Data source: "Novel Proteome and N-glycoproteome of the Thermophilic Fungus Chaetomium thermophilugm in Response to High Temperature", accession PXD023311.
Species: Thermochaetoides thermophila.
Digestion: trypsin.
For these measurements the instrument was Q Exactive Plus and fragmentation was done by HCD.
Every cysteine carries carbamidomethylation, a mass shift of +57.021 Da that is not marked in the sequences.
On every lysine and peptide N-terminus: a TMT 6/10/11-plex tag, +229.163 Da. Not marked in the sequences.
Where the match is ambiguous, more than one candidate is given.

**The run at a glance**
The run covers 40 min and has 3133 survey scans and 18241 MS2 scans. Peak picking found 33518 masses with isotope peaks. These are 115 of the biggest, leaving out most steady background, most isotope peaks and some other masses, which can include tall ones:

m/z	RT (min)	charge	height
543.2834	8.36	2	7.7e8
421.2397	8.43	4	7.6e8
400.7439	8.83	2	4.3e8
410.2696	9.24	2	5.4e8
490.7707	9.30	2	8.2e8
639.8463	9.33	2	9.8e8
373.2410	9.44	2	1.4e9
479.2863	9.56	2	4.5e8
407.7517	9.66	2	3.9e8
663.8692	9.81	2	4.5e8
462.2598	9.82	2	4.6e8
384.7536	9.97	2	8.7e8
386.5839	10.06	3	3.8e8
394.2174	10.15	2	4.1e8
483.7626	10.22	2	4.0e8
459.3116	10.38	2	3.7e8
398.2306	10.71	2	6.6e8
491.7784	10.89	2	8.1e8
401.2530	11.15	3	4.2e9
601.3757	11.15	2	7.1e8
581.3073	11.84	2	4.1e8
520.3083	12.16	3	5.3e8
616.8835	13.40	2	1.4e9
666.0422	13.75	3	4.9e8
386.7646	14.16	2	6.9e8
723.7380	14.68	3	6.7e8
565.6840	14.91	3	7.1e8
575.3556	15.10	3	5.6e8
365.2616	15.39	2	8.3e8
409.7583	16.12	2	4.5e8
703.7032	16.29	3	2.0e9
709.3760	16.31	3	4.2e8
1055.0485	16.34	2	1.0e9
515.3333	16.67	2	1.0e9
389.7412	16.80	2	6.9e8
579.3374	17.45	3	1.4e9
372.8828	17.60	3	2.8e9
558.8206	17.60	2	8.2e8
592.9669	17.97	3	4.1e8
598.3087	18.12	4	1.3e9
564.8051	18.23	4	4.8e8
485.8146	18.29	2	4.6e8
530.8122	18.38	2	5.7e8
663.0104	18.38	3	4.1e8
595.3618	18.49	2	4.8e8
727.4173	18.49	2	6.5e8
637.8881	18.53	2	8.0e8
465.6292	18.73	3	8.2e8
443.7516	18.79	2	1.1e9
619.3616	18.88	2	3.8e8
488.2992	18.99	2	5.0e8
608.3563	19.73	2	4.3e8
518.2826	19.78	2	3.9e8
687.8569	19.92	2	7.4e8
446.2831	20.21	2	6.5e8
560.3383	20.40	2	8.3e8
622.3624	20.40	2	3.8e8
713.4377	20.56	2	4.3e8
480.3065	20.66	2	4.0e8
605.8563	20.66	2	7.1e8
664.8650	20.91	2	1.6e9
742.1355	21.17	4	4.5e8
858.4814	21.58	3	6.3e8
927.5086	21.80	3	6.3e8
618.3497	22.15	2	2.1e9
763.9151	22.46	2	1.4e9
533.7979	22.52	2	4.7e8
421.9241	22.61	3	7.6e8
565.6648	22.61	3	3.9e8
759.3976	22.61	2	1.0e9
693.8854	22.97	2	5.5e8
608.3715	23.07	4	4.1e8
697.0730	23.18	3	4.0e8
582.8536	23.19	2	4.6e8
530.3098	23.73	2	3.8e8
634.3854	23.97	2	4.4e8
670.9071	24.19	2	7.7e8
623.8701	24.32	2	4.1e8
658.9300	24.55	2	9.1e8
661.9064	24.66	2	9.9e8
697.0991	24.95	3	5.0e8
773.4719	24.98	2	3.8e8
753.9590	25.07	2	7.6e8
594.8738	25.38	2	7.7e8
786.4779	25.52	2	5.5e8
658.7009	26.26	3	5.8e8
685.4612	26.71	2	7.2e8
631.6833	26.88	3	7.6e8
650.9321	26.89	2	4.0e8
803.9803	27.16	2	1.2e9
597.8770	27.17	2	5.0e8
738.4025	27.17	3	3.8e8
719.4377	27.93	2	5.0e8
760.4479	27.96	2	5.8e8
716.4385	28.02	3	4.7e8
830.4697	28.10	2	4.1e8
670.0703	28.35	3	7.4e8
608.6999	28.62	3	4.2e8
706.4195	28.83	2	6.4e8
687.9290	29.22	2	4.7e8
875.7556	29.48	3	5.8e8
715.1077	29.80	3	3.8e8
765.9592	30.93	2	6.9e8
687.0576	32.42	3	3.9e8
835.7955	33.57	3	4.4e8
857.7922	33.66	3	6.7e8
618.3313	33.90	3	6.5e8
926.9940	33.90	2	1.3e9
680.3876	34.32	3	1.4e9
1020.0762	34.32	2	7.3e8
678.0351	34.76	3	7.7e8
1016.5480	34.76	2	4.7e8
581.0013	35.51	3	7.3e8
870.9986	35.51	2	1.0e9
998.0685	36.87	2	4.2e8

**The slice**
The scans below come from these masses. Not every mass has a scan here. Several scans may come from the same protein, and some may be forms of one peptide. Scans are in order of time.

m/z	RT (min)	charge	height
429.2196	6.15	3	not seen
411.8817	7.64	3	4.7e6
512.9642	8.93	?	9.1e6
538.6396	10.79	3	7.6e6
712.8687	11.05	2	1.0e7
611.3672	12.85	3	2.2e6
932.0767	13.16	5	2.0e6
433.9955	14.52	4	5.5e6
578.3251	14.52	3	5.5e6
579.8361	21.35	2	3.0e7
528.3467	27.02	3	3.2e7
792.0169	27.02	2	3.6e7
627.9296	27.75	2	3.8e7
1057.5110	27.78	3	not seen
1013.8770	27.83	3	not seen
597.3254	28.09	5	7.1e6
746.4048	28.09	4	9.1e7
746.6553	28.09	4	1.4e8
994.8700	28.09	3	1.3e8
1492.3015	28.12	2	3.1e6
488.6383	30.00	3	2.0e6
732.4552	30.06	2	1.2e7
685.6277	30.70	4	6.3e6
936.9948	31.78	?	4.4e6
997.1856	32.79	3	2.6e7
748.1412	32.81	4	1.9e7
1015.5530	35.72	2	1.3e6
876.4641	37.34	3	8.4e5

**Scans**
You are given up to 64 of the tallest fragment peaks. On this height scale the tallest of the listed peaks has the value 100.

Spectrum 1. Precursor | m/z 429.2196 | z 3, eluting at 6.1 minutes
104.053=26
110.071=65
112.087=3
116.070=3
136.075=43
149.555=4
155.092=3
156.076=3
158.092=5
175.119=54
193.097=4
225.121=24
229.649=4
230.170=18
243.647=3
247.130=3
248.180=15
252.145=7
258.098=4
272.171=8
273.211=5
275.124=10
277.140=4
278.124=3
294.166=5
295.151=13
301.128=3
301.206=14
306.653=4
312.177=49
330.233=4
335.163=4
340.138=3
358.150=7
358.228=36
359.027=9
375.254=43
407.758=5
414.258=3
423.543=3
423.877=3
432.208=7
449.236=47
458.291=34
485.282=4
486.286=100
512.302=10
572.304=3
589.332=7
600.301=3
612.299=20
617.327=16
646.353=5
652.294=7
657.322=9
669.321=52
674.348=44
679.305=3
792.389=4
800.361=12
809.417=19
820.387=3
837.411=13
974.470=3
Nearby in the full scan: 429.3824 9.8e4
Assigned peaks: 175.119 -> y1, 312.177 -> y2, 449.236 -> y3, 225.121 -> y3^2+, 612.299 -> y4, 306.653 -> y4^2+, 669.321 -> y5, 335.163 -> y5^2+, 800.361 -> y6, 301.206 -> b1, 358.228 -> b2, 486.286 -> b3, 617.327 -> b4, 674.348 -> b5, 837.411 -> b6, 974.470 -> b7, 158.092 -> y1-NH3, 294.166 -> y2-H2O, 295.151 -> y2-NH3, 432.208 -> y3-NH3, 652.294 -> y5-NH3, 600.301 -> b4-NH3, 657.322 -> b5-NH3, 820.387 -> b6-NH3, 273.211 -> a1, 330.233 -> a2, 458.291 -> a3, 589.332 -> a4, 646.353 -> a5, 809.417 -> a6, 423.543 -> precursor-NH3^3+, 247.130 -> HH-CO internal, 275.124 -> HH internal, 301.128 -> YH internal, 358.150 -> GYH internal, 104.053 -> immonium M, 110.071 -> immonium H, 112.087 -> immonium R-NH3, 136.075 -> immonium Y, 230.170 -> cleaved tag, 423.877 -> precursor-NH3^3+ isotope
Interpretation: AGQMGYHHR 99%
Protein: Large ribosomal subunit protein uL3 (CTHT_0004490, G0RXW1, Chaetomium thermophilum)

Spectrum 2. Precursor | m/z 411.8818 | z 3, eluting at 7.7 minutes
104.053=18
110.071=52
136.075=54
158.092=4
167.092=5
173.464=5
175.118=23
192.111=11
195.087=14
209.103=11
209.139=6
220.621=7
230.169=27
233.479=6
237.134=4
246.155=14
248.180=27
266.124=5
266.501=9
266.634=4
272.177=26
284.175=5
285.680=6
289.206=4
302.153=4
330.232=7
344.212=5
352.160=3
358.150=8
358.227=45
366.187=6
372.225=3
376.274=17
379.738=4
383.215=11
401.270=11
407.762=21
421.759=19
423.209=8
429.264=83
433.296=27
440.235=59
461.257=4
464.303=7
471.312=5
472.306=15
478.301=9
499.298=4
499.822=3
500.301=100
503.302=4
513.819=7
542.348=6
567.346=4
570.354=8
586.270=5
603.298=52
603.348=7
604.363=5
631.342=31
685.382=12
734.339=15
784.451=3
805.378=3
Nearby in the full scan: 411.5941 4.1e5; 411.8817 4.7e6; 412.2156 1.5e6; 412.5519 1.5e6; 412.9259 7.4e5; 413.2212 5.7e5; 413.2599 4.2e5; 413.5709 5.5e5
Assigned peaks: 175.118 -> y1, 246.155 -> y2, 383.215 -> y3, 192.111 -> y3^2+, 440.235 -> y4, 220.621 -> y4^2+, 603.298 -> y5, 302.153 -> y5^2+, 734.339 -> y6, 805.378 -> y7, 358.227 -> b1, 429.264 -> b2, 500.301 -> b3, 631.342 -> b4, 158.092 -> y1-NH3, 366.187 -> y3-NH3, 423.209 -> y4-NH3, 586.270 -> y5-NH3, 330.232 -> a1, 401.270 -> a2, 472.306 -> a3, 603.348 -> a4, 167.092 -> GH-CO internal, 195.087 -> GH internal, 209.103 -> HA internal, 266.124 -> GHA internal, 358.150 -> YGH internal, 104.053 -> immonium M, 110.071 -> immonium H, 136.075 -> immonium Y, 230.169 -> cleaved tag
Interpretation: QAAMYGHAR 99%
Protein: NAD(+) diphosphatase (CTHT_0023570, G0S500, Chaetomium thermophilum)

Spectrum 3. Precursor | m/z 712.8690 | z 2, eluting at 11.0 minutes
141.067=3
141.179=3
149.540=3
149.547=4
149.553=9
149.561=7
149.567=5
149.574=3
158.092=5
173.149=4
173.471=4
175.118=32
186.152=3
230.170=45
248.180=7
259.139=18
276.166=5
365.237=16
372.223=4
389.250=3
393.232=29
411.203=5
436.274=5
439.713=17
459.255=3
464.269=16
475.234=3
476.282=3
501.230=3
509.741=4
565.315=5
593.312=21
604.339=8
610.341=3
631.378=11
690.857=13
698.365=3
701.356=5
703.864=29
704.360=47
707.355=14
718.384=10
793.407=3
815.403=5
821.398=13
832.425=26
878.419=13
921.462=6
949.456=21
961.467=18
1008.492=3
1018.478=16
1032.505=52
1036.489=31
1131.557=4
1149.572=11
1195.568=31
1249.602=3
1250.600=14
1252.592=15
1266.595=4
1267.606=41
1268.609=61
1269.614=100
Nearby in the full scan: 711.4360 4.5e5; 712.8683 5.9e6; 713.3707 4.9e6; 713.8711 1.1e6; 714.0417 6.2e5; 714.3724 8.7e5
Assigned peaks: 175.118 -> y1, 276.166 -> y2, 389.250 -> y3, 476.282 -> y4, 604.339 -> y6, 718.384 -> y7, 832.425 -> y8, 961.467 -> y9, 1032.505 -> y10, 393.232 -> b1, 464.269 -> b2, 593.312 -> b3, 707.355 -> b4, 821.398 -> b5, 878.419 -> b6, 949.456 -> b7, 1036.489 -> b8, 1149.572 -> b9, 158.092 -> y1-NH3, 259.139 -> y2-NH3, 372.223 -> y3-NH3, 459.255 -> y4-NH3, 701.356 -> y7-NH3, 815.403 -> y8-NH3, 1018.478 -> b8-H2O, 1131.557 -> b9-H2O, 365.237 -> a1, 436.274 -> a2, 565.315 -> a3, 793.407 -> a5, 921.462 -> a7, 1008.492 -> a8, 703.864 -> precursor-H2O^2+, 704.360 -> precursor-NH3^2+, 230.170 -> cleaved tag
Interpretation: YAENNGASITR 99%
Protein: Large ribosomal subunit protein uL3 (CTHT_0004490, G0RXW1, Chaetomium thermophilum)

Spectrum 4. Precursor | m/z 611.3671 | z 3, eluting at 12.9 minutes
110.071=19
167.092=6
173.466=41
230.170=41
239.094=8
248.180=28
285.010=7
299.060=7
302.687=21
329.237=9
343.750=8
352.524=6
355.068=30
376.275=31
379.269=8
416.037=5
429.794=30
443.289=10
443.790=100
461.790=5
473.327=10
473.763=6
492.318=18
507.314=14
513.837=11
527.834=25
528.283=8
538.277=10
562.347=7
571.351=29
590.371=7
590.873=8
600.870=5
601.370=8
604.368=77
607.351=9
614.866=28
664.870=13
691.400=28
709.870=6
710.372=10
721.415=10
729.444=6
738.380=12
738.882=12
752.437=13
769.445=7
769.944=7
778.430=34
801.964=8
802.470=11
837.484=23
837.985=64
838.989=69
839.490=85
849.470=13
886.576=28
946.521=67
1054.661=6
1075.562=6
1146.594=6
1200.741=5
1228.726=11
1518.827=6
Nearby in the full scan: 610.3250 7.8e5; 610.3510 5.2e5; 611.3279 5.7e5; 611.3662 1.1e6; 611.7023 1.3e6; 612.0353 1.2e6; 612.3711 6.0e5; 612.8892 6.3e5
Assigned peaks: 376.275 -> y1, 507.314 -> y2, 604.368 -> y3, 302.687 -> y3^2+, 691.400 -> y4, 778.430 -> y5, 849.470 -> y6, 946.521 -> y7, 473.763 -> y7^2+, 1075.562 -> y8, 1146.594 -> y9, 752.437 -> y10^2+, 329.237 -> b1, 343.750 -> b2^2+, 379.269 -> b3^2+, 886.576 -> b4, 443.790 -> b4^2+, 492.318 -> b5^2+, 1054.661 -> b6, 527.834 -> b6^2+, 571.351 -> b7^2+, 1228.726 -> b8, 614.866 -> b8^2+, 562.347 -> b7-H2O^2+, 230.170 -> cleaved tag
Interpretation: VKAEPASSPMK 99%
Protein: DNA polymerase alpha subunit B (CTHT_0069650, G0SHD6, Chaetomium thermophilum)

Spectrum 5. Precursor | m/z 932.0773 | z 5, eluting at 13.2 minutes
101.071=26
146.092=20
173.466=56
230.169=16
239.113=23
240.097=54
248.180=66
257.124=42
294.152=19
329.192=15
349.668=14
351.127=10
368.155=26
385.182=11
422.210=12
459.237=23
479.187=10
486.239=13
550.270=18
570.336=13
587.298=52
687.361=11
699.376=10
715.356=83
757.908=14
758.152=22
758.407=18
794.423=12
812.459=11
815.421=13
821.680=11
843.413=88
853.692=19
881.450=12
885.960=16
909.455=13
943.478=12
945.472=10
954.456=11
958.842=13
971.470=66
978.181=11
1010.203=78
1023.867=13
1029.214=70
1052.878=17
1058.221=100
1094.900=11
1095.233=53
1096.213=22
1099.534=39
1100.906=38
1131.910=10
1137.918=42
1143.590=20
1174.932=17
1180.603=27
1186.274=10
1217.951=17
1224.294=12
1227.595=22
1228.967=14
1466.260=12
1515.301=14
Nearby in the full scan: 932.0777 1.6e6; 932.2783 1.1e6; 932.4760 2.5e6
Assigned peaks: nothing assigned
Interpretation: no peptide assigned

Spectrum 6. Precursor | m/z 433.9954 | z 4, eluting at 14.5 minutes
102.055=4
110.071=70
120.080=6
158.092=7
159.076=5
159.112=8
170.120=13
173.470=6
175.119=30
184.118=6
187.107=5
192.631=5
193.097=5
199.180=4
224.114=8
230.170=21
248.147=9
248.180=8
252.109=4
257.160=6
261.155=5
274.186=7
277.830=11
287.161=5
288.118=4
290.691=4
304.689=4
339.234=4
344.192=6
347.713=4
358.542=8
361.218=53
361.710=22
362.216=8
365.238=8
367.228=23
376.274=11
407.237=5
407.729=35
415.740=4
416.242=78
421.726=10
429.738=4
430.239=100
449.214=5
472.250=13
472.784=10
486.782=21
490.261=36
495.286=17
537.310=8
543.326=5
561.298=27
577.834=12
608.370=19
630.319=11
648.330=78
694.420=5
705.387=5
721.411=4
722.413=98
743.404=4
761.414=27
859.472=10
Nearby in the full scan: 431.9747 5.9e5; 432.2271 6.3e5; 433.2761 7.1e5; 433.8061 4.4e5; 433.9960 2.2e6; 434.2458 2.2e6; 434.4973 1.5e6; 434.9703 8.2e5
Assigned peaks: 175.119 -> y1, 274.186 -> y2, 361.218 -> y3, 490.261 -> y4, 561.298 -> y5, 648.330 -> y6, 761.414 -> y7, 367.228 -> b1, 184.118 -> b1^2+, 495.286 -> b2, 248.147 -> b2^2+, 608.370 -> b3, 304.689 -> b3^2+, 722.413 -> b4, 361.710 -> b4^2+, 859.472 -> b5, 430.239 -> b5^2+, 287.161 -> b5^3+, 486.782 -> b6^2+, 543.326 -> b7^2+, 158.092 -> y1-NH3, 257.160 -> y2-NH3, 344.192 -> y3-NH3, 472.250 -> y4-H2O, 630.319 -> y6-H2O, 743.404 -> y7-H2O, 705.387 -> b4-NH3, 421.726 -> b5-NH3^2+, 577.834 -> b8-H2O^2+, 339.234 -> a1, 694.420 -> a4, 429.738 -> precursor-NH3^4+, 159.076 -> SA internal, 159.112 -> SV-CO internal, 187.107 -> SV internal, 224.114 -> NH-CO internal, 252.109 -> NH internal, 288.118 -> SAE internal, 102.055 -> immonium E, 110.071 -> immonium H, 230.170 -> cleaved tag
Interpretation: HQLNHLLSAESVR 99%
Protein: Heterokaryon incompatibility protein HET-C-like protein (CTHT_0006940, G0RYJ7, Chaetomium thermophilum)

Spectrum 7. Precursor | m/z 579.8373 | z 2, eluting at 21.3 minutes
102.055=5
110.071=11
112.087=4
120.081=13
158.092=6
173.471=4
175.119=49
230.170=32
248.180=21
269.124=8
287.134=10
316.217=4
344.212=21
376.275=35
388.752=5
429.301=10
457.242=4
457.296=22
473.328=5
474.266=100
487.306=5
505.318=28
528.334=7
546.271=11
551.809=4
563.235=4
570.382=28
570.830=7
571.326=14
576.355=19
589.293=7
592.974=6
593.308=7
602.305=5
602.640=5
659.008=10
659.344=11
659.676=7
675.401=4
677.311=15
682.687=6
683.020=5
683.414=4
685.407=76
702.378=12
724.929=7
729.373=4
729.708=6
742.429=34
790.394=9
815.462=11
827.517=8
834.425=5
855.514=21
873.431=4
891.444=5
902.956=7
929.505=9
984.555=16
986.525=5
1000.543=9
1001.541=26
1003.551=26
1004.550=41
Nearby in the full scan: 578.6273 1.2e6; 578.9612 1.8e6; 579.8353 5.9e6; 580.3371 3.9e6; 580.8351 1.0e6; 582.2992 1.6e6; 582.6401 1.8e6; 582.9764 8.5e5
Assigned peaks: 175.119 -> y1, 474.266 -> y4, 589.293 -> y5, 702.378 -> y6, 815.462 -> y7, 344.212 -> b1, 457.296 -> b2, 570.382 -> b3, 685.407 -> b4, 742.429 -> b5, 855.514 -> b6, 984.555 -> b7, 158.092 -> y1-NH3, 287.134 -> y2-NH3, 457.242 -> y4-NH3, 316.217 -> a1, 429.301 -> a2, 827.517 -> a6, 570.830 -> precursor-H2O^2+, 571.326 -> precursor-NH3^2+, 102.055 -> immonium E, 112.087 -> immonium R-NH3, 230.170 -> cleaved tag
Interpretation: NIIN(+0.98)GLER 99%
Protein: Eukaryotic translation initiation factor 3 subunit K (CTHT_0019100, G0S2Z7, Chaetomium thermophilum)

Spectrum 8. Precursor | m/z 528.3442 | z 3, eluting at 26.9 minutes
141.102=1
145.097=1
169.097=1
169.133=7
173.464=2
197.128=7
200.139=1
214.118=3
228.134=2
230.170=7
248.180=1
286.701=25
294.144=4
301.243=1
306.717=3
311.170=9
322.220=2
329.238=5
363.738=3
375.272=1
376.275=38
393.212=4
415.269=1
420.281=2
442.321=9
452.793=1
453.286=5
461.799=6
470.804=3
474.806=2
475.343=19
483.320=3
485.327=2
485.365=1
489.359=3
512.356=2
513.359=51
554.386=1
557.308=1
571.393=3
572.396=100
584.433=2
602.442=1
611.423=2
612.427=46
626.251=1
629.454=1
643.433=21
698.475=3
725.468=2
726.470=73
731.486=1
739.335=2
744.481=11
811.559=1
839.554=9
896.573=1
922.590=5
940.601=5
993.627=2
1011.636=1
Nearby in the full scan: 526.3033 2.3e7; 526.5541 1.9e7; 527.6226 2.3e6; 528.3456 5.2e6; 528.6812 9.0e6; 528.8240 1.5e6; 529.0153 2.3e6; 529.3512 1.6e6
Assigned peaks: 376.275 -> y1, 475.343 -> y2, 572.396 -> y3, 286.701 -> y3^2+, 643.433 -> y4, 322.220 -> y4^2+, 744.481 -> y5, 329.238 -> b1, 442.321 -> b2, 513.359 -> b3, 612.427 -> b4, 726.470 -> b5, 839.554 -> b6, 940.601 -> b7, 1011.636 -> b8, 554.386 -> y3-H2O, 363.738 -> y5-H2O^2+, 420.281 -> y6-H2O^2+, 922.590 -> b7-H2O, 993.627 -> b8-H2O, 301.243 -> a1, 485.365 -> a3, 584.433 -> a4, 698.475 -> a5, 811.559 -> a6, 141.102 -> AP-CO internal, 169.097 -> AP internal, 169.133 -> PV-CO internal, 197.128 -> PV internal, 200.139 -> NL-CO internal, 214.118 -> VN internal, 228.134 -> NL internal, 230.170 -> cleaved tag
Interpretation: VLAVNLTAPVK 99%
Protein: Uncharacterized protein (CTHT_0071030, G0SFJ2, Chaetomium thermophilum)

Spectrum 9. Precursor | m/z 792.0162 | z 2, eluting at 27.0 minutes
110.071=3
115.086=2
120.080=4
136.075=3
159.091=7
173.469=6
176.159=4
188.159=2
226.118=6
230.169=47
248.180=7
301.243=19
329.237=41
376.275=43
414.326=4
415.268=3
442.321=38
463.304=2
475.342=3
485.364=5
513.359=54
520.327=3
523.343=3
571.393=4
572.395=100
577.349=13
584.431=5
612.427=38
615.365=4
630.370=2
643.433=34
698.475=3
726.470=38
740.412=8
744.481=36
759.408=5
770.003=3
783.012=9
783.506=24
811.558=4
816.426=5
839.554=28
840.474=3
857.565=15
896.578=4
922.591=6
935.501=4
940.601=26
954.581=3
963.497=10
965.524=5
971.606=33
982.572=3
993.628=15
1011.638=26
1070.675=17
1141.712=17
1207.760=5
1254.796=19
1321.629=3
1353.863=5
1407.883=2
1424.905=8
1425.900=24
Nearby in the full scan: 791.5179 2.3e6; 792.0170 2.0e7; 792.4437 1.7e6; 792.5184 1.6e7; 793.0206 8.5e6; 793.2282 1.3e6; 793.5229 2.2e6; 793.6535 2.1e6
The same neutral mass as scan 8, at another charge and at about the same time. Recurring here: scan 8's b6, b7, b8, y1, y2, y3, y4 and y5.
Assigned peaks: 376.275 -> y1, 475.342 -> y2, 572.395 -> y3, 643.433 -> y4, 744.481 -> y5, 857.565 -> y6, 971.606 -> y7, 1070.675 -> y8, 1141.712 -> y9, 1254.796 -> y10, 329.237 -> b1, 442.321 -> b2, 513.359 -> b3, 612.427 -> b4, 726.470 -> b5, 839.554 -> b6, 940.601 -> b7, 1011.638 -> b8, 1207.760 -> b10, 954.581 -> y7-NH3, 922.591 -> b7-H2O, 993.628 -> b8-H2O, 301.243 -> a1, 414.326 -> a2, 485.364 -> a3, 584.431 -> a4, 698.475 -> a5, 811.558 -> a6, 783.012 -> precursor-H2O^2+, 783.506 -> precursor-NH3^2+, 230.169 -> cleaved tag
Interpretation: VLAVNLTAPVK 99%
Protein: Uncharacterized protein (CTHT_0071030, G0SFJ2, Chaetomium thermophilum)

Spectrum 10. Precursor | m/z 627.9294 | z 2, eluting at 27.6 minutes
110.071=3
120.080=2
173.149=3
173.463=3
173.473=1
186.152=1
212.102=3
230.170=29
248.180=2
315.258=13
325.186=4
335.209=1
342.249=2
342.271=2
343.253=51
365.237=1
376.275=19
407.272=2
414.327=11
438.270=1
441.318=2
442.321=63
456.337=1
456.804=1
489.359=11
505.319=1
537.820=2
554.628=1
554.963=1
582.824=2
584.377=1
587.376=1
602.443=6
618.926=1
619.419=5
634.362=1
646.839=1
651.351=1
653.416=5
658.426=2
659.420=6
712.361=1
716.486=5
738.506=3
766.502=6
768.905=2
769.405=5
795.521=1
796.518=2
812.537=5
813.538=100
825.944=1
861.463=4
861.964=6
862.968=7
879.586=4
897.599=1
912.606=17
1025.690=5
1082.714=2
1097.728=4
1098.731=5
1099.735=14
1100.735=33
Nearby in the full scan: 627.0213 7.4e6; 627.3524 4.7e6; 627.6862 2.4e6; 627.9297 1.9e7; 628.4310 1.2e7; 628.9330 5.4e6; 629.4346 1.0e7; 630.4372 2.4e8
Assigned peaks: 376.275 -> y1, 489.359 -> y2, 602.443 -> y3, 716.486 -> y4, 813.538 -> y5, 407.272 -> y5^2+, 912.606 -> y6, 456.804 -> y6^2+, 343.253 -> b1, 442.321 -> b2, 653.416 -> b4, 766.502 -> b5, 879.586 -> b6, 796.518 -> y5-NH3, 315.258 -> a1, 414.327 -> a2, 738.506 -> a5, 618.926 -> precursor-H2O^2+, 619.419 -> precursor-NH3^2+, 212.102 -> PN internal, 325.186 -> PNI internal, 438.270 -> PNIL internal, 230.170 -> cleaved tag
Interpretation: LVPNILK 99%
Protein: Carboxypeptidase (CTHT_0026440, G0S6J5, Chaetomium thermophilum)

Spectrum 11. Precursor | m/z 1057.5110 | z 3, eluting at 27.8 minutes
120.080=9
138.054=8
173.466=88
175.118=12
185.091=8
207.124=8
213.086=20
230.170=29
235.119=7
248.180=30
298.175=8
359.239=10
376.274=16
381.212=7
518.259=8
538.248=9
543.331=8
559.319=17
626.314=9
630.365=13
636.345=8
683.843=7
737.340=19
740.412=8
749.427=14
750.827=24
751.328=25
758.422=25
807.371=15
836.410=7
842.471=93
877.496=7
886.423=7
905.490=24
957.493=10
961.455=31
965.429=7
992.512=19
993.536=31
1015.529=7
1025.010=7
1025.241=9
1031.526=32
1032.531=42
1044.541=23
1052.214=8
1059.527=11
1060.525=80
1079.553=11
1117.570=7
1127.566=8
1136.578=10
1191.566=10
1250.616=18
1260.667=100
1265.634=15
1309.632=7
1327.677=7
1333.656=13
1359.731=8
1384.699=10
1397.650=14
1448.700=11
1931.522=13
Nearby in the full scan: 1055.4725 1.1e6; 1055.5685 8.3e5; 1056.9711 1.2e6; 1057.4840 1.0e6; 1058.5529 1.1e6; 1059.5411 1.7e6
Assigned peaks: 175.118 -> y1, 359.239 -> y3, 559.319 -> y5, 842.471 -> y8, 957.493 -> y9, 1191.566 -> y11, 1448.700 -> y14, 543.331 -> b3, 630.365 -> b4, 758.422 -> b5, 905.490 -> b6, 1079.553 -> b8, 1136.578 -> b9, 1250.616 -> b11, 1397.650 -> b12, 1127.566 -> y11-CH4SO, 1327.677 -> y13-CH4SO, 1384.699 -> y14-CH4SO, 740.412 -> b5-H2O, 1333.656 -> b12-CH4SO, 877.496 -> a6, 120.080 -> immonium F, 230.170 -> cleaved tag
Interpretation: ELASQFSSGGGM(+15.99)PDIGSLM(+15.99)SDPSVAELAR 99%
Protein: Small glutamine-rich tetratricopeptide repeat-containing protein 2-like protein (CTHT_0031300, G0S4K2, Chaetomium thermophilum)

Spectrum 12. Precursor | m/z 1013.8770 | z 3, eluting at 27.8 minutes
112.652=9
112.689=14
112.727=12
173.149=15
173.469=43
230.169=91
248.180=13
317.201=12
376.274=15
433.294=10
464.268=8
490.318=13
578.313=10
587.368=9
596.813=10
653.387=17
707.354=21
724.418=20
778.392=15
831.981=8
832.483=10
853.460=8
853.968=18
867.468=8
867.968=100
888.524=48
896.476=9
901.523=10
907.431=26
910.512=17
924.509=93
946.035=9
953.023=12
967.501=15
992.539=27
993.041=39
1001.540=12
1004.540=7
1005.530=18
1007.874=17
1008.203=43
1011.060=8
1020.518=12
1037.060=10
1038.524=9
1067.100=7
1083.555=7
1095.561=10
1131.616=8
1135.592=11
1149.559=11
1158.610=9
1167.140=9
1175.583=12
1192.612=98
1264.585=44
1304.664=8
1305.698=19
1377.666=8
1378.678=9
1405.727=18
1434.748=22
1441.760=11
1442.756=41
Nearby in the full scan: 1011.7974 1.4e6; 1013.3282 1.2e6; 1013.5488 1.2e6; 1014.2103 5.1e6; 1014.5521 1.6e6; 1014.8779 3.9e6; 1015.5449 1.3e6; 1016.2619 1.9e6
Assigned peaks: nothing assigned
Interpretation: no confident match

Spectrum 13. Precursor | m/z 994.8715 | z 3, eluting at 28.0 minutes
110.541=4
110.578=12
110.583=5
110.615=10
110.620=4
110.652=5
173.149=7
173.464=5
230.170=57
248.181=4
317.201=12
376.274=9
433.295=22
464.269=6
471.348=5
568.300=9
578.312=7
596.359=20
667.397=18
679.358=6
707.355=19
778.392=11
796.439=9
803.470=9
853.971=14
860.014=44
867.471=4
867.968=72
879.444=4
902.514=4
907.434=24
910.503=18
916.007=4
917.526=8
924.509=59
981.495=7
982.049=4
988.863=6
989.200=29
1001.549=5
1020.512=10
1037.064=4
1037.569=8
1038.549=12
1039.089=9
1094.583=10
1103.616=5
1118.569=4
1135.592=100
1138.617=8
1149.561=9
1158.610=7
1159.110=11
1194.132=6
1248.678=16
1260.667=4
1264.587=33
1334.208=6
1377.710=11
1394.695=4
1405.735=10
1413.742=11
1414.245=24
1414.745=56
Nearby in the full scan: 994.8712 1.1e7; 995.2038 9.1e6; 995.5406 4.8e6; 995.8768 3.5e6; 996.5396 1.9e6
Assigned peaks: 376.274 -> y1, 433.295 -> y2, 596.359 -> y3, 667.397 -> y4, 796.439 -> y5, 1038.549 -> y8, 1135.592 -> y9, 568.300 -> y9^2+, 1248.678 -> y10, 803.470 -> y11^2+, 860.014 -> y12^2+, 917.526 -> y13^2+, 982.049 -> y14^2+, 317.201 -> b1, 464.269 -> b2, 578.312 -> b3, 707.355 -> b4, 778.392 -> b5, 907.434 -> b6, 1020.512 -> b7, 1149.561 -> b8, 1264.587 -> b9, 867.968 -> b11^2+, 924.509 -> b12^2+, 1001.549 -> b14^2+, 1037.064 -> b15^2+, 1158.610 -> b17^2+, 1194.132 -> b18^2+, 1118.569 -> y9-NH3, 679.358 -> a4, 879.444 -> a6, 988.863 -> precursor-H2O^3+, 989.200 -> precursor-NH3^3+, 471.348 -> LK internal, 230.170 -> cleaved tag, 1037.569 -> b15^2+ isotope, 1159.110 -> b17^2+ isotope
Interpretation: SFNEAELEDLKLPGANEAYGK 99%
Protein: Carboxypeptidase (CTHT_0026440, G0S6J5, Chaetomium thermophilum)

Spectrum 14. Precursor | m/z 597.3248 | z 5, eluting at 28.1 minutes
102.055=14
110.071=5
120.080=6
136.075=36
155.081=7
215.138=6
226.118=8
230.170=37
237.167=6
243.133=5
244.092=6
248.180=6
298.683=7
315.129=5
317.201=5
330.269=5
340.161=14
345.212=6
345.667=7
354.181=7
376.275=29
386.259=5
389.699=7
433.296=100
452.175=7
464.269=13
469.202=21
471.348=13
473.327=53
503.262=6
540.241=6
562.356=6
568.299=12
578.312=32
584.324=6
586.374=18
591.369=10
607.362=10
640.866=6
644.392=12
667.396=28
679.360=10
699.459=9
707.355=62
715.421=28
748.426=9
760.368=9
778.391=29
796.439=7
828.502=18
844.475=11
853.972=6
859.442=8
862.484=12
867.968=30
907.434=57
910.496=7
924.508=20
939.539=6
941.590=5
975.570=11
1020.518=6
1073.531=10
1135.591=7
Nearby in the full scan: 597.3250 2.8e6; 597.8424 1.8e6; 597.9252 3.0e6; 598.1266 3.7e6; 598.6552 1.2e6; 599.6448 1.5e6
Same neutral mass as scan 13, in a different charge state and at about the same time. Shared peaks include that scan's b11^2+, b12^2+, y1, y2, y4, y5, y9 and y9^2+.
Assigned peaks: 376.275 -> y1, 433.296 -> y2, 298.683 -> y3^2+, 667.396 -> y4, 796.439 -> y5, 1135.591 -> y9, 568.299 -> y9^2+, 317.201 -> b1, 464.269 -> b2, 578.312 -> b3, 707.355 -> b4, 778.391 -> b5, 907.434 -> b6, 1020.518 -> b7, 867.968 -> b11^2+, 924.508 -> b12^2+, 679.360 -> a4, 155.081 -> PG internal, 215.138 -> EL-CO internal, 226.118 -> PGA internal, 243.133 -> EL internal, 244.092 -> NE internal, 315.129 -> NEA internal, 340.161 -> PGAN internal, 469.202 -> PGANE internal, 471.348 -> LK internal, 540.241 -> PGANEA internal, 586.374 -> DLK internal, 699.459 -> DLKL internal, 715.421 -> EDLK internal, 102.055 -> immonium E, 120.080 -> immonium F, 136.075 -> immonium Y, 230.170 -> cleaved tag
Interpretation: SFNEAELEDLKLPGANEAYGK 99%
Protein: Carboxypeptidase (CTHT_0026440, G0S6J5, Chaetomium thermophilum)
Apparently also in the isolation window: FLTPSSLVAGNPK, charge 3, m/z 597.02; its peaks: 473.327 -> y2, 591.369 -> b3, 644.392 -> y4, 862.484 -> b6, 975.570 -> b7

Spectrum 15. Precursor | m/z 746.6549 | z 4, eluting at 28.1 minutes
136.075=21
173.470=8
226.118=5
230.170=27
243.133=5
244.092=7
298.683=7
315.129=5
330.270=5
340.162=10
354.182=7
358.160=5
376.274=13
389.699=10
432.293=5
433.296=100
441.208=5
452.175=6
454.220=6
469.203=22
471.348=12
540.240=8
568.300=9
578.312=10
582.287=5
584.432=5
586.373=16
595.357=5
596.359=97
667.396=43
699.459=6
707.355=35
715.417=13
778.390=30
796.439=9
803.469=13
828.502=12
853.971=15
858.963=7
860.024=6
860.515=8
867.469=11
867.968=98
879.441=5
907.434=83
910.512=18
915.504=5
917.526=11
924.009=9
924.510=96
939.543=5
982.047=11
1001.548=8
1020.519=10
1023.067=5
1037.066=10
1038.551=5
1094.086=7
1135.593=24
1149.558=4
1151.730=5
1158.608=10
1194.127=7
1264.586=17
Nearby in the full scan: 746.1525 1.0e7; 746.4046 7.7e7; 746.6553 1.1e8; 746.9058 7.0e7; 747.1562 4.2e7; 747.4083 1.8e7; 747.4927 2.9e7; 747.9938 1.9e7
Assigned peaks: 376.274 -> y1, 433.296 -> y2, 596.359 -> y3, 298.683 -> y3^2+, 667.396 -> y4, 796.439 -> y5, 1135.593 -> y9, 568.300 -> y9^2+, 803.469 -> y11^2+, 917.526 -> y13^2+, 982.047 -> y14^2+, 578.312 -> b3, 707.355 -> b4, 778.390 -> b5, 907.434 -> b6, 1020.519 -> b7, 1149.558 -> b8, 1264.586 -> b9, 867.968 -> b11^2+, 924.510 -> b12^2+, 1001.548 -> b14^2+, 1037.066 -> b15^2+, 1094.086 -> b16^2+, 1158.608 -> b17^2+, 1194.127 -> b18^2+, 858.963 -> b11-H2O^2+, 915.504 -> b12-H2O^2+, 879.441 -> a6, 226.118 -> PGA internal, 243.133 -> EL internal, 244.092 -> NE internal, 315.129 -> NEA internal, 340.162 -> PGAN internal, 358.160 -> LED internal, 469.203 -> PGANE internal, 471.348 -> LK internal, 540.240 -> PGANEA internal, 584.432 -> LKL internal, 586.373 -> DLK internal, 699.459 -> DLKL internal, 715.417 -> EDLK internal, 136.075 -> immonium Y, 230.170 -> cleaved tag
Interpretation: SFNEAELEDLKLPGANEAYGK via the M+1 peak 99%
Protein: Carboxypeptidase (CTHT_0026440, G0S6J5, Chaetomium thermophilum)

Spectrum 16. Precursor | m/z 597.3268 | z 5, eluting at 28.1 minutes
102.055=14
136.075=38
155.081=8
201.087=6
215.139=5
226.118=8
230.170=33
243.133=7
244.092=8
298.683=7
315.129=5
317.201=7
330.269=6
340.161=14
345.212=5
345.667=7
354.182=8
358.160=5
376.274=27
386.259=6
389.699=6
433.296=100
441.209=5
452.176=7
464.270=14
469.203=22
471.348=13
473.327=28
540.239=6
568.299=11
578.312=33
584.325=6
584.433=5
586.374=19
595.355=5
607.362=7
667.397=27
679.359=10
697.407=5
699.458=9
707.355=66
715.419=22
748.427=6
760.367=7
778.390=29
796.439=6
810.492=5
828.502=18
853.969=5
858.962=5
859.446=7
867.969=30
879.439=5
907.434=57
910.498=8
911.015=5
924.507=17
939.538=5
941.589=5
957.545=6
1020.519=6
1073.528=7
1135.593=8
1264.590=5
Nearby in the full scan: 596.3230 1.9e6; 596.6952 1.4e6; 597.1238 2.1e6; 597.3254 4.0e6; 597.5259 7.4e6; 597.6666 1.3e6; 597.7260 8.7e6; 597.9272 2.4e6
The same neutral mass as scan 13, at another charge and at about the same time. The peaks in common include that scan's b11^2+, b12^2+, y1, y2, y4, y5, y9 and y9^2+.
Assigned peaks: 376.274 -> y1, 433.296 -> y2, 298.683 -> y3^2+, 667.397 -> y4, 796.439 -> y5, 1135.593 -> y9, 568.299 -> y9^2+, 317.201 -> b1, 464.270 -> b2, 578.312 -> b3, 707.355 -> b4, 778.390 -> b5, 907.434 -> b6, 1020.519 -> b7, 1264.590 -> b9, 867.969 -> b11^2+, 924.507 -> b12^2+, 858.962 -> b11-H2O^2+, 859.446 -> b11-NH3^2+, 679.359 -> a4, 879.439 -> a6, 155.081 -> PG internal, 201.087 -> EA internal, 215.139 -> EL-CO internal, 226.118 -> PGA internal, 243.133 -> EL internal, 244.092 -> NE internal, 315.129 -> NEA internal, 340.161 -> PGAN internal, 358.160 -> LED internal, 469.203 -> PGANE internal, 471.348 -> LK internal, 540.239 -> PGANEA internal, 584.433 -> LKL internal, 586.374 -> DLK internal, 699.458 -> DLKL internal, 715.419 -> EDLK internal, 102.055 -> immonium E, 136.075 -> immonium Y, 230.170 -> cleaved tag
Interpretation: SFNEAELEDLKLPGANEAYGK 99%
Protein: Carboxypeptidase (CTHT_0026440, G0S6J5, Chaetomium thermophilum)

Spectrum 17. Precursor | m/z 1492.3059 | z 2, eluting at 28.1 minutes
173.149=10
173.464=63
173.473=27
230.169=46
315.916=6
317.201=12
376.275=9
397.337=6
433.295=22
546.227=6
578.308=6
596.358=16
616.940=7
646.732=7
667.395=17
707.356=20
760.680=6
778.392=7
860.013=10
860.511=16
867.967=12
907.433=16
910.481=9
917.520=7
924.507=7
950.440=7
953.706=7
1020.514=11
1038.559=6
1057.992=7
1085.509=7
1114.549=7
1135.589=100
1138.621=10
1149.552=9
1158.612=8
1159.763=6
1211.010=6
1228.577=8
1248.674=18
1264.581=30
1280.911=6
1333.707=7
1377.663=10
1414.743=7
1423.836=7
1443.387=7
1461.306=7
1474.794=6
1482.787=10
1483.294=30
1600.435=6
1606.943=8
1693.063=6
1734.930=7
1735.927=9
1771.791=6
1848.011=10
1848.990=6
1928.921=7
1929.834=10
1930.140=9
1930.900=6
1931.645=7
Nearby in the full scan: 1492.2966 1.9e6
Assigned peaks: 376.275 -> y1, 433.295 -> y2, 596.358 -> y3, 667.395 -> y4, 910.481 -> y6, 1135.589 -> y9, 1248.674 -> y10, 860.013 -> y12^2+, 917.520 -> y13^2+, 1138.621 -> y17^2+, 1333.707 -> y20^2+, 317.201 -> b1, 578.308 -> b3, 707.356 -> b4, 778.392 -> b5, 907.433 -> b6, 1020.514 -> b7, 1149.552 -> b8, 1264.581 -> b9, 1377.663 -> b10, 1734.930 -> b11, 867.967 -> b11^2+, 1848.011 -> b12, 924.507 -> b12^2+, 1158.612 -> b17^2+, 1482.787 -> precursor-H2O^2+, 1483.294 -> precursor-NH3^2+, 230.169 -> cleaved tag, 860.511 -> y12^2+ isotope, 1735.927 -> b11 isotope
Interpretation: SFNEAELEDLKLPGANEAYGK via the M+1 peak 99%
Protein: Carboxypeptidase (CTHT_0026440, G0S6J5, Chaetomium thermophilum)

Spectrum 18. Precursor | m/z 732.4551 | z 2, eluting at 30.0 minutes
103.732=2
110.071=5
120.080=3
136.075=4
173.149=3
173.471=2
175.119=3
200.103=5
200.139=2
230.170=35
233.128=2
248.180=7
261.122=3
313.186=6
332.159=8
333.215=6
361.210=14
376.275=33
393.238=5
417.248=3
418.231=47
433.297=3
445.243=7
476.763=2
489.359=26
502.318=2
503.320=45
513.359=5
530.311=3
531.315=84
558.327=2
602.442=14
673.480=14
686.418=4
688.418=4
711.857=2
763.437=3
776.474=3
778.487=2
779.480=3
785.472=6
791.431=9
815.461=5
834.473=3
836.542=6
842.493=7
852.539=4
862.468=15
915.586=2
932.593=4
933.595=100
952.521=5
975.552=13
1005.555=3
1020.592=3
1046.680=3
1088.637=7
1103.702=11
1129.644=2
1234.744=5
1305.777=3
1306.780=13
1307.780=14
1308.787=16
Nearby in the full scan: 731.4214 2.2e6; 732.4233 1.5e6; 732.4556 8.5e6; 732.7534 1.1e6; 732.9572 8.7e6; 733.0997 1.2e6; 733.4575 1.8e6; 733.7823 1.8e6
Assigned peaks: 376.275 -> y1, 489.359 -> y2, 602.442 -> y3, 673.480 -> y4, 836.542 -> y5, 933.595 -> y6, 1046.680 -> y7, 1103.702 -> y8, 361.210 -> b1, 418.231 -> b2, 531.315 -> b3, 791.431 -> b5, 862.468 -> b6, 975.552 -> b7, 1088.637 -> b8, 333.215 -> a1, 503.320 -> a3, 763.437 -> a5, 834.473 -> a6, 233.128 -> PY-CO internal, 261.122 -> PY internal, 332.159 -> PYA internal, 445.243 -> IPYA internal, 558.327 -> PYAII internal, 136.075 -> immonium Y, 230.170 -> cleaved tag
Interpretation: MGIPYAIIK 99%
Protein: 60S ribosomal protein L8 (CTHT_0042550, G0SAJ9, Chaetomium thermophilum)

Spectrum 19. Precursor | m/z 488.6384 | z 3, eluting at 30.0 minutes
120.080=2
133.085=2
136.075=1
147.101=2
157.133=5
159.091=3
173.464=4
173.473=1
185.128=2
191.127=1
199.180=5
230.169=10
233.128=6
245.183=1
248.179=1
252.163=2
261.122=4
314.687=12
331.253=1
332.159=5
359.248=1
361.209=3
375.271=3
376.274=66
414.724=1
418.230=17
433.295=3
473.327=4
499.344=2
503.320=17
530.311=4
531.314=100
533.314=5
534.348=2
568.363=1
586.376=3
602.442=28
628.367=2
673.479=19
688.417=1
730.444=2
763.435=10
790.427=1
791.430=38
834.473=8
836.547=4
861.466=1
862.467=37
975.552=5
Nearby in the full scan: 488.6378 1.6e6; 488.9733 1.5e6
The same neutral mass as scan 18, in a different charge state and at about the same time. The peaks in common include scan 18's b3, b5, b6, b7, y1, y3, y4 and y5.
Assigned peaks: 376.274 -> y1, 245.183 -> y2^2+, 602.442 -> y3, 673.479 -> y4, 836.547 -> y5, 361.209 -> b1, 418.230 -> b2, 531.314 -> b3, 628.367 -> b4, 791.430 -> b5, 862.467 -> b6, 975.552 -> b7, 359.248 -> y1-NH3, 503.320 -> a3, 763.435 -> a5, 834.473 -> a6, 157.133 -> AI-CO internal, 185.128 -> AI internal, 233.128 -> PY-CO internal, 261.122 -> PY internal, 332.159 -> PYA internal, 136.075 -> immonium Y, 230.169 -> cleaved tag
Interpretation: MGIPYAIIK 99%
Protein: 60S ribosomal protein L8 (CTHT_0042550, G0SAJ9, Chaetomium thermophilum)

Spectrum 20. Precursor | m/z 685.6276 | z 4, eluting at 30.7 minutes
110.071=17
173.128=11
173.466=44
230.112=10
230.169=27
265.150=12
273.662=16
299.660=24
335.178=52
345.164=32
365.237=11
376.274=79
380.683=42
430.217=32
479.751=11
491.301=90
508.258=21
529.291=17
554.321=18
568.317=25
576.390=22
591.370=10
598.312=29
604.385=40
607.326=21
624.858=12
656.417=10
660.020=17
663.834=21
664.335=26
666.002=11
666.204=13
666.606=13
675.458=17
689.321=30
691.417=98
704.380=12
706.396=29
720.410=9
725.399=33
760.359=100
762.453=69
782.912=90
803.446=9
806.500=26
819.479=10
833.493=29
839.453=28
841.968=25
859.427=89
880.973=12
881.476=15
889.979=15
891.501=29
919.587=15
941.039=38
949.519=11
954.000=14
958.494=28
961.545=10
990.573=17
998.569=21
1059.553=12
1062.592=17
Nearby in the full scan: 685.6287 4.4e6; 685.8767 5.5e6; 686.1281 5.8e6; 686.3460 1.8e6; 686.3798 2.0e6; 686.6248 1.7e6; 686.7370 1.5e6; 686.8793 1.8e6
Assigned peaks: nothing assigned
Interpretation: unassigned

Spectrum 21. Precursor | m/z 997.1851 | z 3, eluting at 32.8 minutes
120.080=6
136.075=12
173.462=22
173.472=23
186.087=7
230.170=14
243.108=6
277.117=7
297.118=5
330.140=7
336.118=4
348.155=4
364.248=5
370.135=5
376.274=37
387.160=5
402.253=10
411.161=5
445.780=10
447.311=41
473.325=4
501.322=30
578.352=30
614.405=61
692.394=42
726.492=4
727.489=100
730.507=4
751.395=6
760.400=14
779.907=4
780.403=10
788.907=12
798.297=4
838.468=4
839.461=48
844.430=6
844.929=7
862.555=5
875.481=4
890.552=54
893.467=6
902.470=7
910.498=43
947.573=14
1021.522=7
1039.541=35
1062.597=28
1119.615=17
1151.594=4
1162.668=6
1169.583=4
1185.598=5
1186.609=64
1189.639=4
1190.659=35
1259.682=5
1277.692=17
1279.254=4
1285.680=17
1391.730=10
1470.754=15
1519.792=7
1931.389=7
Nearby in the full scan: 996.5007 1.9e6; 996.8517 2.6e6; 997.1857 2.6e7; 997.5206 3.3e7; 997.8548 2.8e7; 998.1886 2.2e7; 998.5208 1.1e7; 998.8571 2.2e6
Assigned peaks: 376.274 -> y1, 447.311 -> y2, 578.352 -> y3, 692.394 -> y4, 839.461 -> y5, 910.498 -> y6, 1039.541 -> y7, 1186.609 -> y8, 1285.680 -> y9, 1470.754 -> y11, 402.253 -> b2, 501.322 -> b3, 614.405 -> b4, 727.489 -> b5, 890.552 -> b6, 947.573 -> b7, 1062.597 -> b8, 1119.615 -> b9, 1190.659 -> b10, 1277.692 -> b11, 1391.730 -> b12, 1519.792 -> b13, 893.467 -> y6-NH3, 1021.522 -> y7-H2O, 1169.583 -> y8-NH3, 1259.682 -> b11-H2O, 473.325 -> a3, 862.555 -> a6, 1162.668 -> a10, 186.087 -> QG internal, 243.108 -> NQ internal, 277.117 -> FE internal, 330.140 -> SNQ internal, 336.118 -> YGD internal, 348.155 -> FEA internal, 387.160 -> SNQG internal, 120.080 -> immonium F, 136.075 -> immonium Y, 230.170 -> cleaved tag
Interpretation: ATVILYGDGASNQGQVFEAFNMAK 99%
Protein: Pyruvate dehydrogenase E1 component subunit alpha, mitochondrial (CTHT_0069820, G0SHF3, Chaetomium thermophilum)

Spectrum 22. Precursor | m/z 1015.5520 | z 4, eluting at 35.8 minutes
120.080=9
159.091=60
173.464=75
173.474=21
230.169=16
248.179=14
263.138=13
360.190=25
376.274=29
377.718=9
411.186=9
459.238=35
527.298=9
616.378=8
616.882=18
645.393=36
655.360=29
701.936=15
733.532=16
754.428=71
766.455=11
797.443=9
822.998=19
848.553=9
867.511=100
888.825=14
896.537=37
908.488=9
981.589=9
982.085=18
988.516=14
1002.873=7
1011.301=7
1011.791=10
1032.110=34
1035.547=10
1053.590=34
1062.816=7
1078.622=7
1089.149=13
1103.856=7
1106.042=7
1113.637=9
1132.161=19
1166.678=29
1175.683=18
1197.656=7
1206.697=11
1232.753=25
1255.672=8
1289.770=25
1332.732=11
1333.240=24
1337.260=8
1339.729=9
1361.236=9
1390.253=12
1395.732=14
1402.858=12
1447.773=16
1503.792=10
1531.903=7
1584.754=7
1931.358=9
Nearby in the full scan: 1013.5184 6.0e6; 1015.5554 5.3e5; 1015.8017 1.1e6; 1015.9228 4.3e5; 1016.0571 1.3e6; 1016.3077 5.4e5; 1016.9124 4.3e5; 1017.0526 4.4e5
Assigned peaks: 376.274 -> y1, 733.532 -> y2, 848.553 -> y3, 1232.753 -> y7, 616.882 -> y7^2+, 1289.770 -> y8, 645.393 -> y8^2+, 1402.858 -> y9, 701.936 -> y9^2+, 1531.903 -> y10, 766.455 -> y10^2+, 822.998 -> y11^2+, 896.537 -> y12^2+, 981.589 -> y14^2+, 1032.110 -> y15^2+, 1132.161 -> y17^2+, 1175.683 -> y18^2+, 1332.732 -> y21^2+, 888.825 -> y21^3+, 1361.236 -> y22^2+, 1002.873 -> y25^3+, 459.238 -> b2, 655.360 -> b4, 754.428 -> b5, 867.511 -> b6, 1053.590 -> b7, 1166.678 -> b8, 1395.732 -> b11, 1011.301 -> precursor-NH3^4+, 120.080 -> immonium F, 159.091 -> immonium W, 230.169 -> cleaved tag, 982.085 -> y14^2+ isotope, 1333.240 -> y21^2+ isotope
Interpretation: NDPVVLWLN(+0.98)GGPGCSSLTGLFLELGPSSIDKK 90%
Protein: Carboxypeptidase (CTHT_0026440, G0S6J5, Chaetomium thermophilum)

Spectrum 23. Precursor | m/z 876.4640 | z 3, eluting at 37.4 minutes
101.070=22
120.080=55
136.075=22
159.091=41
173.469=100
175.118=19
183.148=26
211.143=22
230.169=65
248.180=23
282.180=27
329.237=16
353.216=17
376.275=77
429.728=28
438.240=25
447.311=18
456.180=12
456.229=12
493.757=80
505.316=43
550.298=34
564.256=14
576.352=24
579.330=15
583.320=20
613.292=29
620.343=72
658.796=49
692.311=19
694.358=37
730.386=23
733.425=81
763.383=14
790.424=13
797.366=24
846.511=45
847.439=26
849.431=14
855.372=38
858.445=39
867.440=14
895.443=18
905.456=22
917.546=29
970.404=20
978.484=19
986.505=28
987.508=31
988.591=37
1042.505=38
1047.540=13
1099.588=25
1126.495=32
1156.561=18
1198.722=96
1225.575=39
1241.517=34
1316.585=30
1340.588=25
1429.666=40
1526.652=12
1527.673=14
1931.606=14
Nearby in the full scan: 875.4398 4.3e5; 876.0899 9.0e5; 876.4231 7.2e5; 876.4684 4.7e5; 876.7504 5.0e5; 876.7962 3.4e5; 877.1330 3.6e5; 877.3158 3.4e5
Assigned peaks: nothing assigned
Interpretation: not identified

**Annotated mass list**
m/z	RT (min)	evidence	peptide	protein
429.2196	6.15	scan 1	AGQMGYHHR	Large ribosomal subunit protein uL3 (G0RXW1)
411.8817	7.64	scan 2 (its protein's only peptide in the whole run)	QAAMYGHAR	NAD(+) diphosphatase (G0S500) (rests on one peptide)
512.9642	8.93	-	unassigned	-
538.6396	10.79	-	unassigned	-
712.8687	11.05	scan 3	YAENNGASITR	Large ribosomal subunit protein uL3 (G0RXW1)
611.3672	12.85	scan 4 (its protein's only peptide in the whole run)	VKAEPASSPMK	DNA polymerase alpha subunit B (G0SHD6) (rests on one peptide)
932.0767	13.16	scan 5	unassigned	-
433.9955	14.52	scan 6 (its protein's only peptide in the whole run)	HQLNHLLSAESVR	Heterokaryon incompatibility protein HET-C-like protein (G0RYJ7) (rests on one peptide)
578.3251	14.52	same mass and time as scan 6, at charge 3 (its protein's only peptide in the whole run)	HQLNHLLSAESVR	Heterokaryon incompatibility protein HET-C-like protein (G0RYJ7) (rests on one peptide)
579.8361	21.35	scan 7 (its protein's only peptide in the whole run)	NIIN(+0.98)GLER	Eukaryotic translation initiation factor 3 subunit K (G0S2Z7) (rests on one peptide)
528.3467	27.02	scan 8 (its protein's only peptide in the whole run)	VLAVNLTAPVK	Uncharacterized protein (G0SFJ2) (rests on one peptide)
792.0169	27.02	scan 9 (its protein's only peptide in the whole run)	VLAVNLTAPVK	Uncharacterized protein (G0SFJ2) (rests on one peptide)
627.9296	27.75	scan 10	LVPNILK	Carboxypeptidase (G0S6J5)
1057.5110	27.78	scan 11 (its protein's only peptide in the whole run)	ELASQFSSGGGM(+15.99)PDIGSLM(+15.99)SDPSVAELAR	Small glutamine-rich tetratricopeptide repeat-containing protein 2-like protein (G0S4K2) (rests on one peptide)
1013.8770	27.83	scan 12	unassigned	-
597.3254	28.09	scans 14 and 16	SFNEAELEDLKLPGANEAYGK	Carboxypeptidase (G0S6J5)
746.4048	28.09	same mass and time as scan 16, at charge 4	SFNEAELEDLKLPGANEAYGK	Carboxypeptidase (G0S6J5)
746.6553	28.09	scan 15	SFNEAELEDLKLPGANEAYGK via the M+1 peak	Carboxypeptidase (G0S6J5)
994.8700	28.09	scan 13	SFNEAELEDLKLPGANEAYGK	Carboxypeptidase (G0S6J5)
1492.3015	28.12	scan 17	SFNEAELEDLKLPGANEAYGK via the M+1 peak	Carboxypeptidase (G0S6J5)
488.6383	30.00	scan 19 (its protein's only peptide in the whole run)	MGIPYAIIK	60S ribosomal protein L8 (G0SAJ9) (rests on one peptide)
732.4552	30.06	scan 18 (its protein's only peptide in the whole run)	MGIPYAIIK	60S ribosomal protein L8 (G0SAJ9) (rests on one peptide)
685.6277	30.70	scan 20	unassigned	-
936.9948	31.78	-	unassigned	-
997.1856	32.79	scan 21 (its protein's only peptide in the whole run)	ATVILYGDGASNQGQVFEAFNMAK	CTHT_0069820 (rests on one peptide)
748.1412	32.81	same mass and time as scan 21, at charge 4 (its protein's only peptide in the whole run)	ATVILYGDGASNQGQVFEAFNMAK	CTHT_0069820 (rests on one peptide)
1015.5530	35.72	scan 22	NDPVVLWLN(+0.98)GGPGCSSLTGLFLELGPSSIDKK	Carboxypeptidase (G0S6J5)
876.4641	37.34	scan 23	unassigned	-

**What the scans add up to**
- Scans 1 and 3: 2 peptides of Large ribosomal subunit protein uL3 (CTHT_0004490, G0RXW1, Chaetomium thermophilum). These scans cover residues 137-147 and 268-276 of its 392 residues.
- Scans 10, 13, 14, 15, 16, 17 and 22: 3 peptides of Carboxypeptidase (CTHT_0026440, G0S6J5, Chaetomium thermophilum). These scans cover residues 178-209, 452-458 and 492-512 of its 554 residues.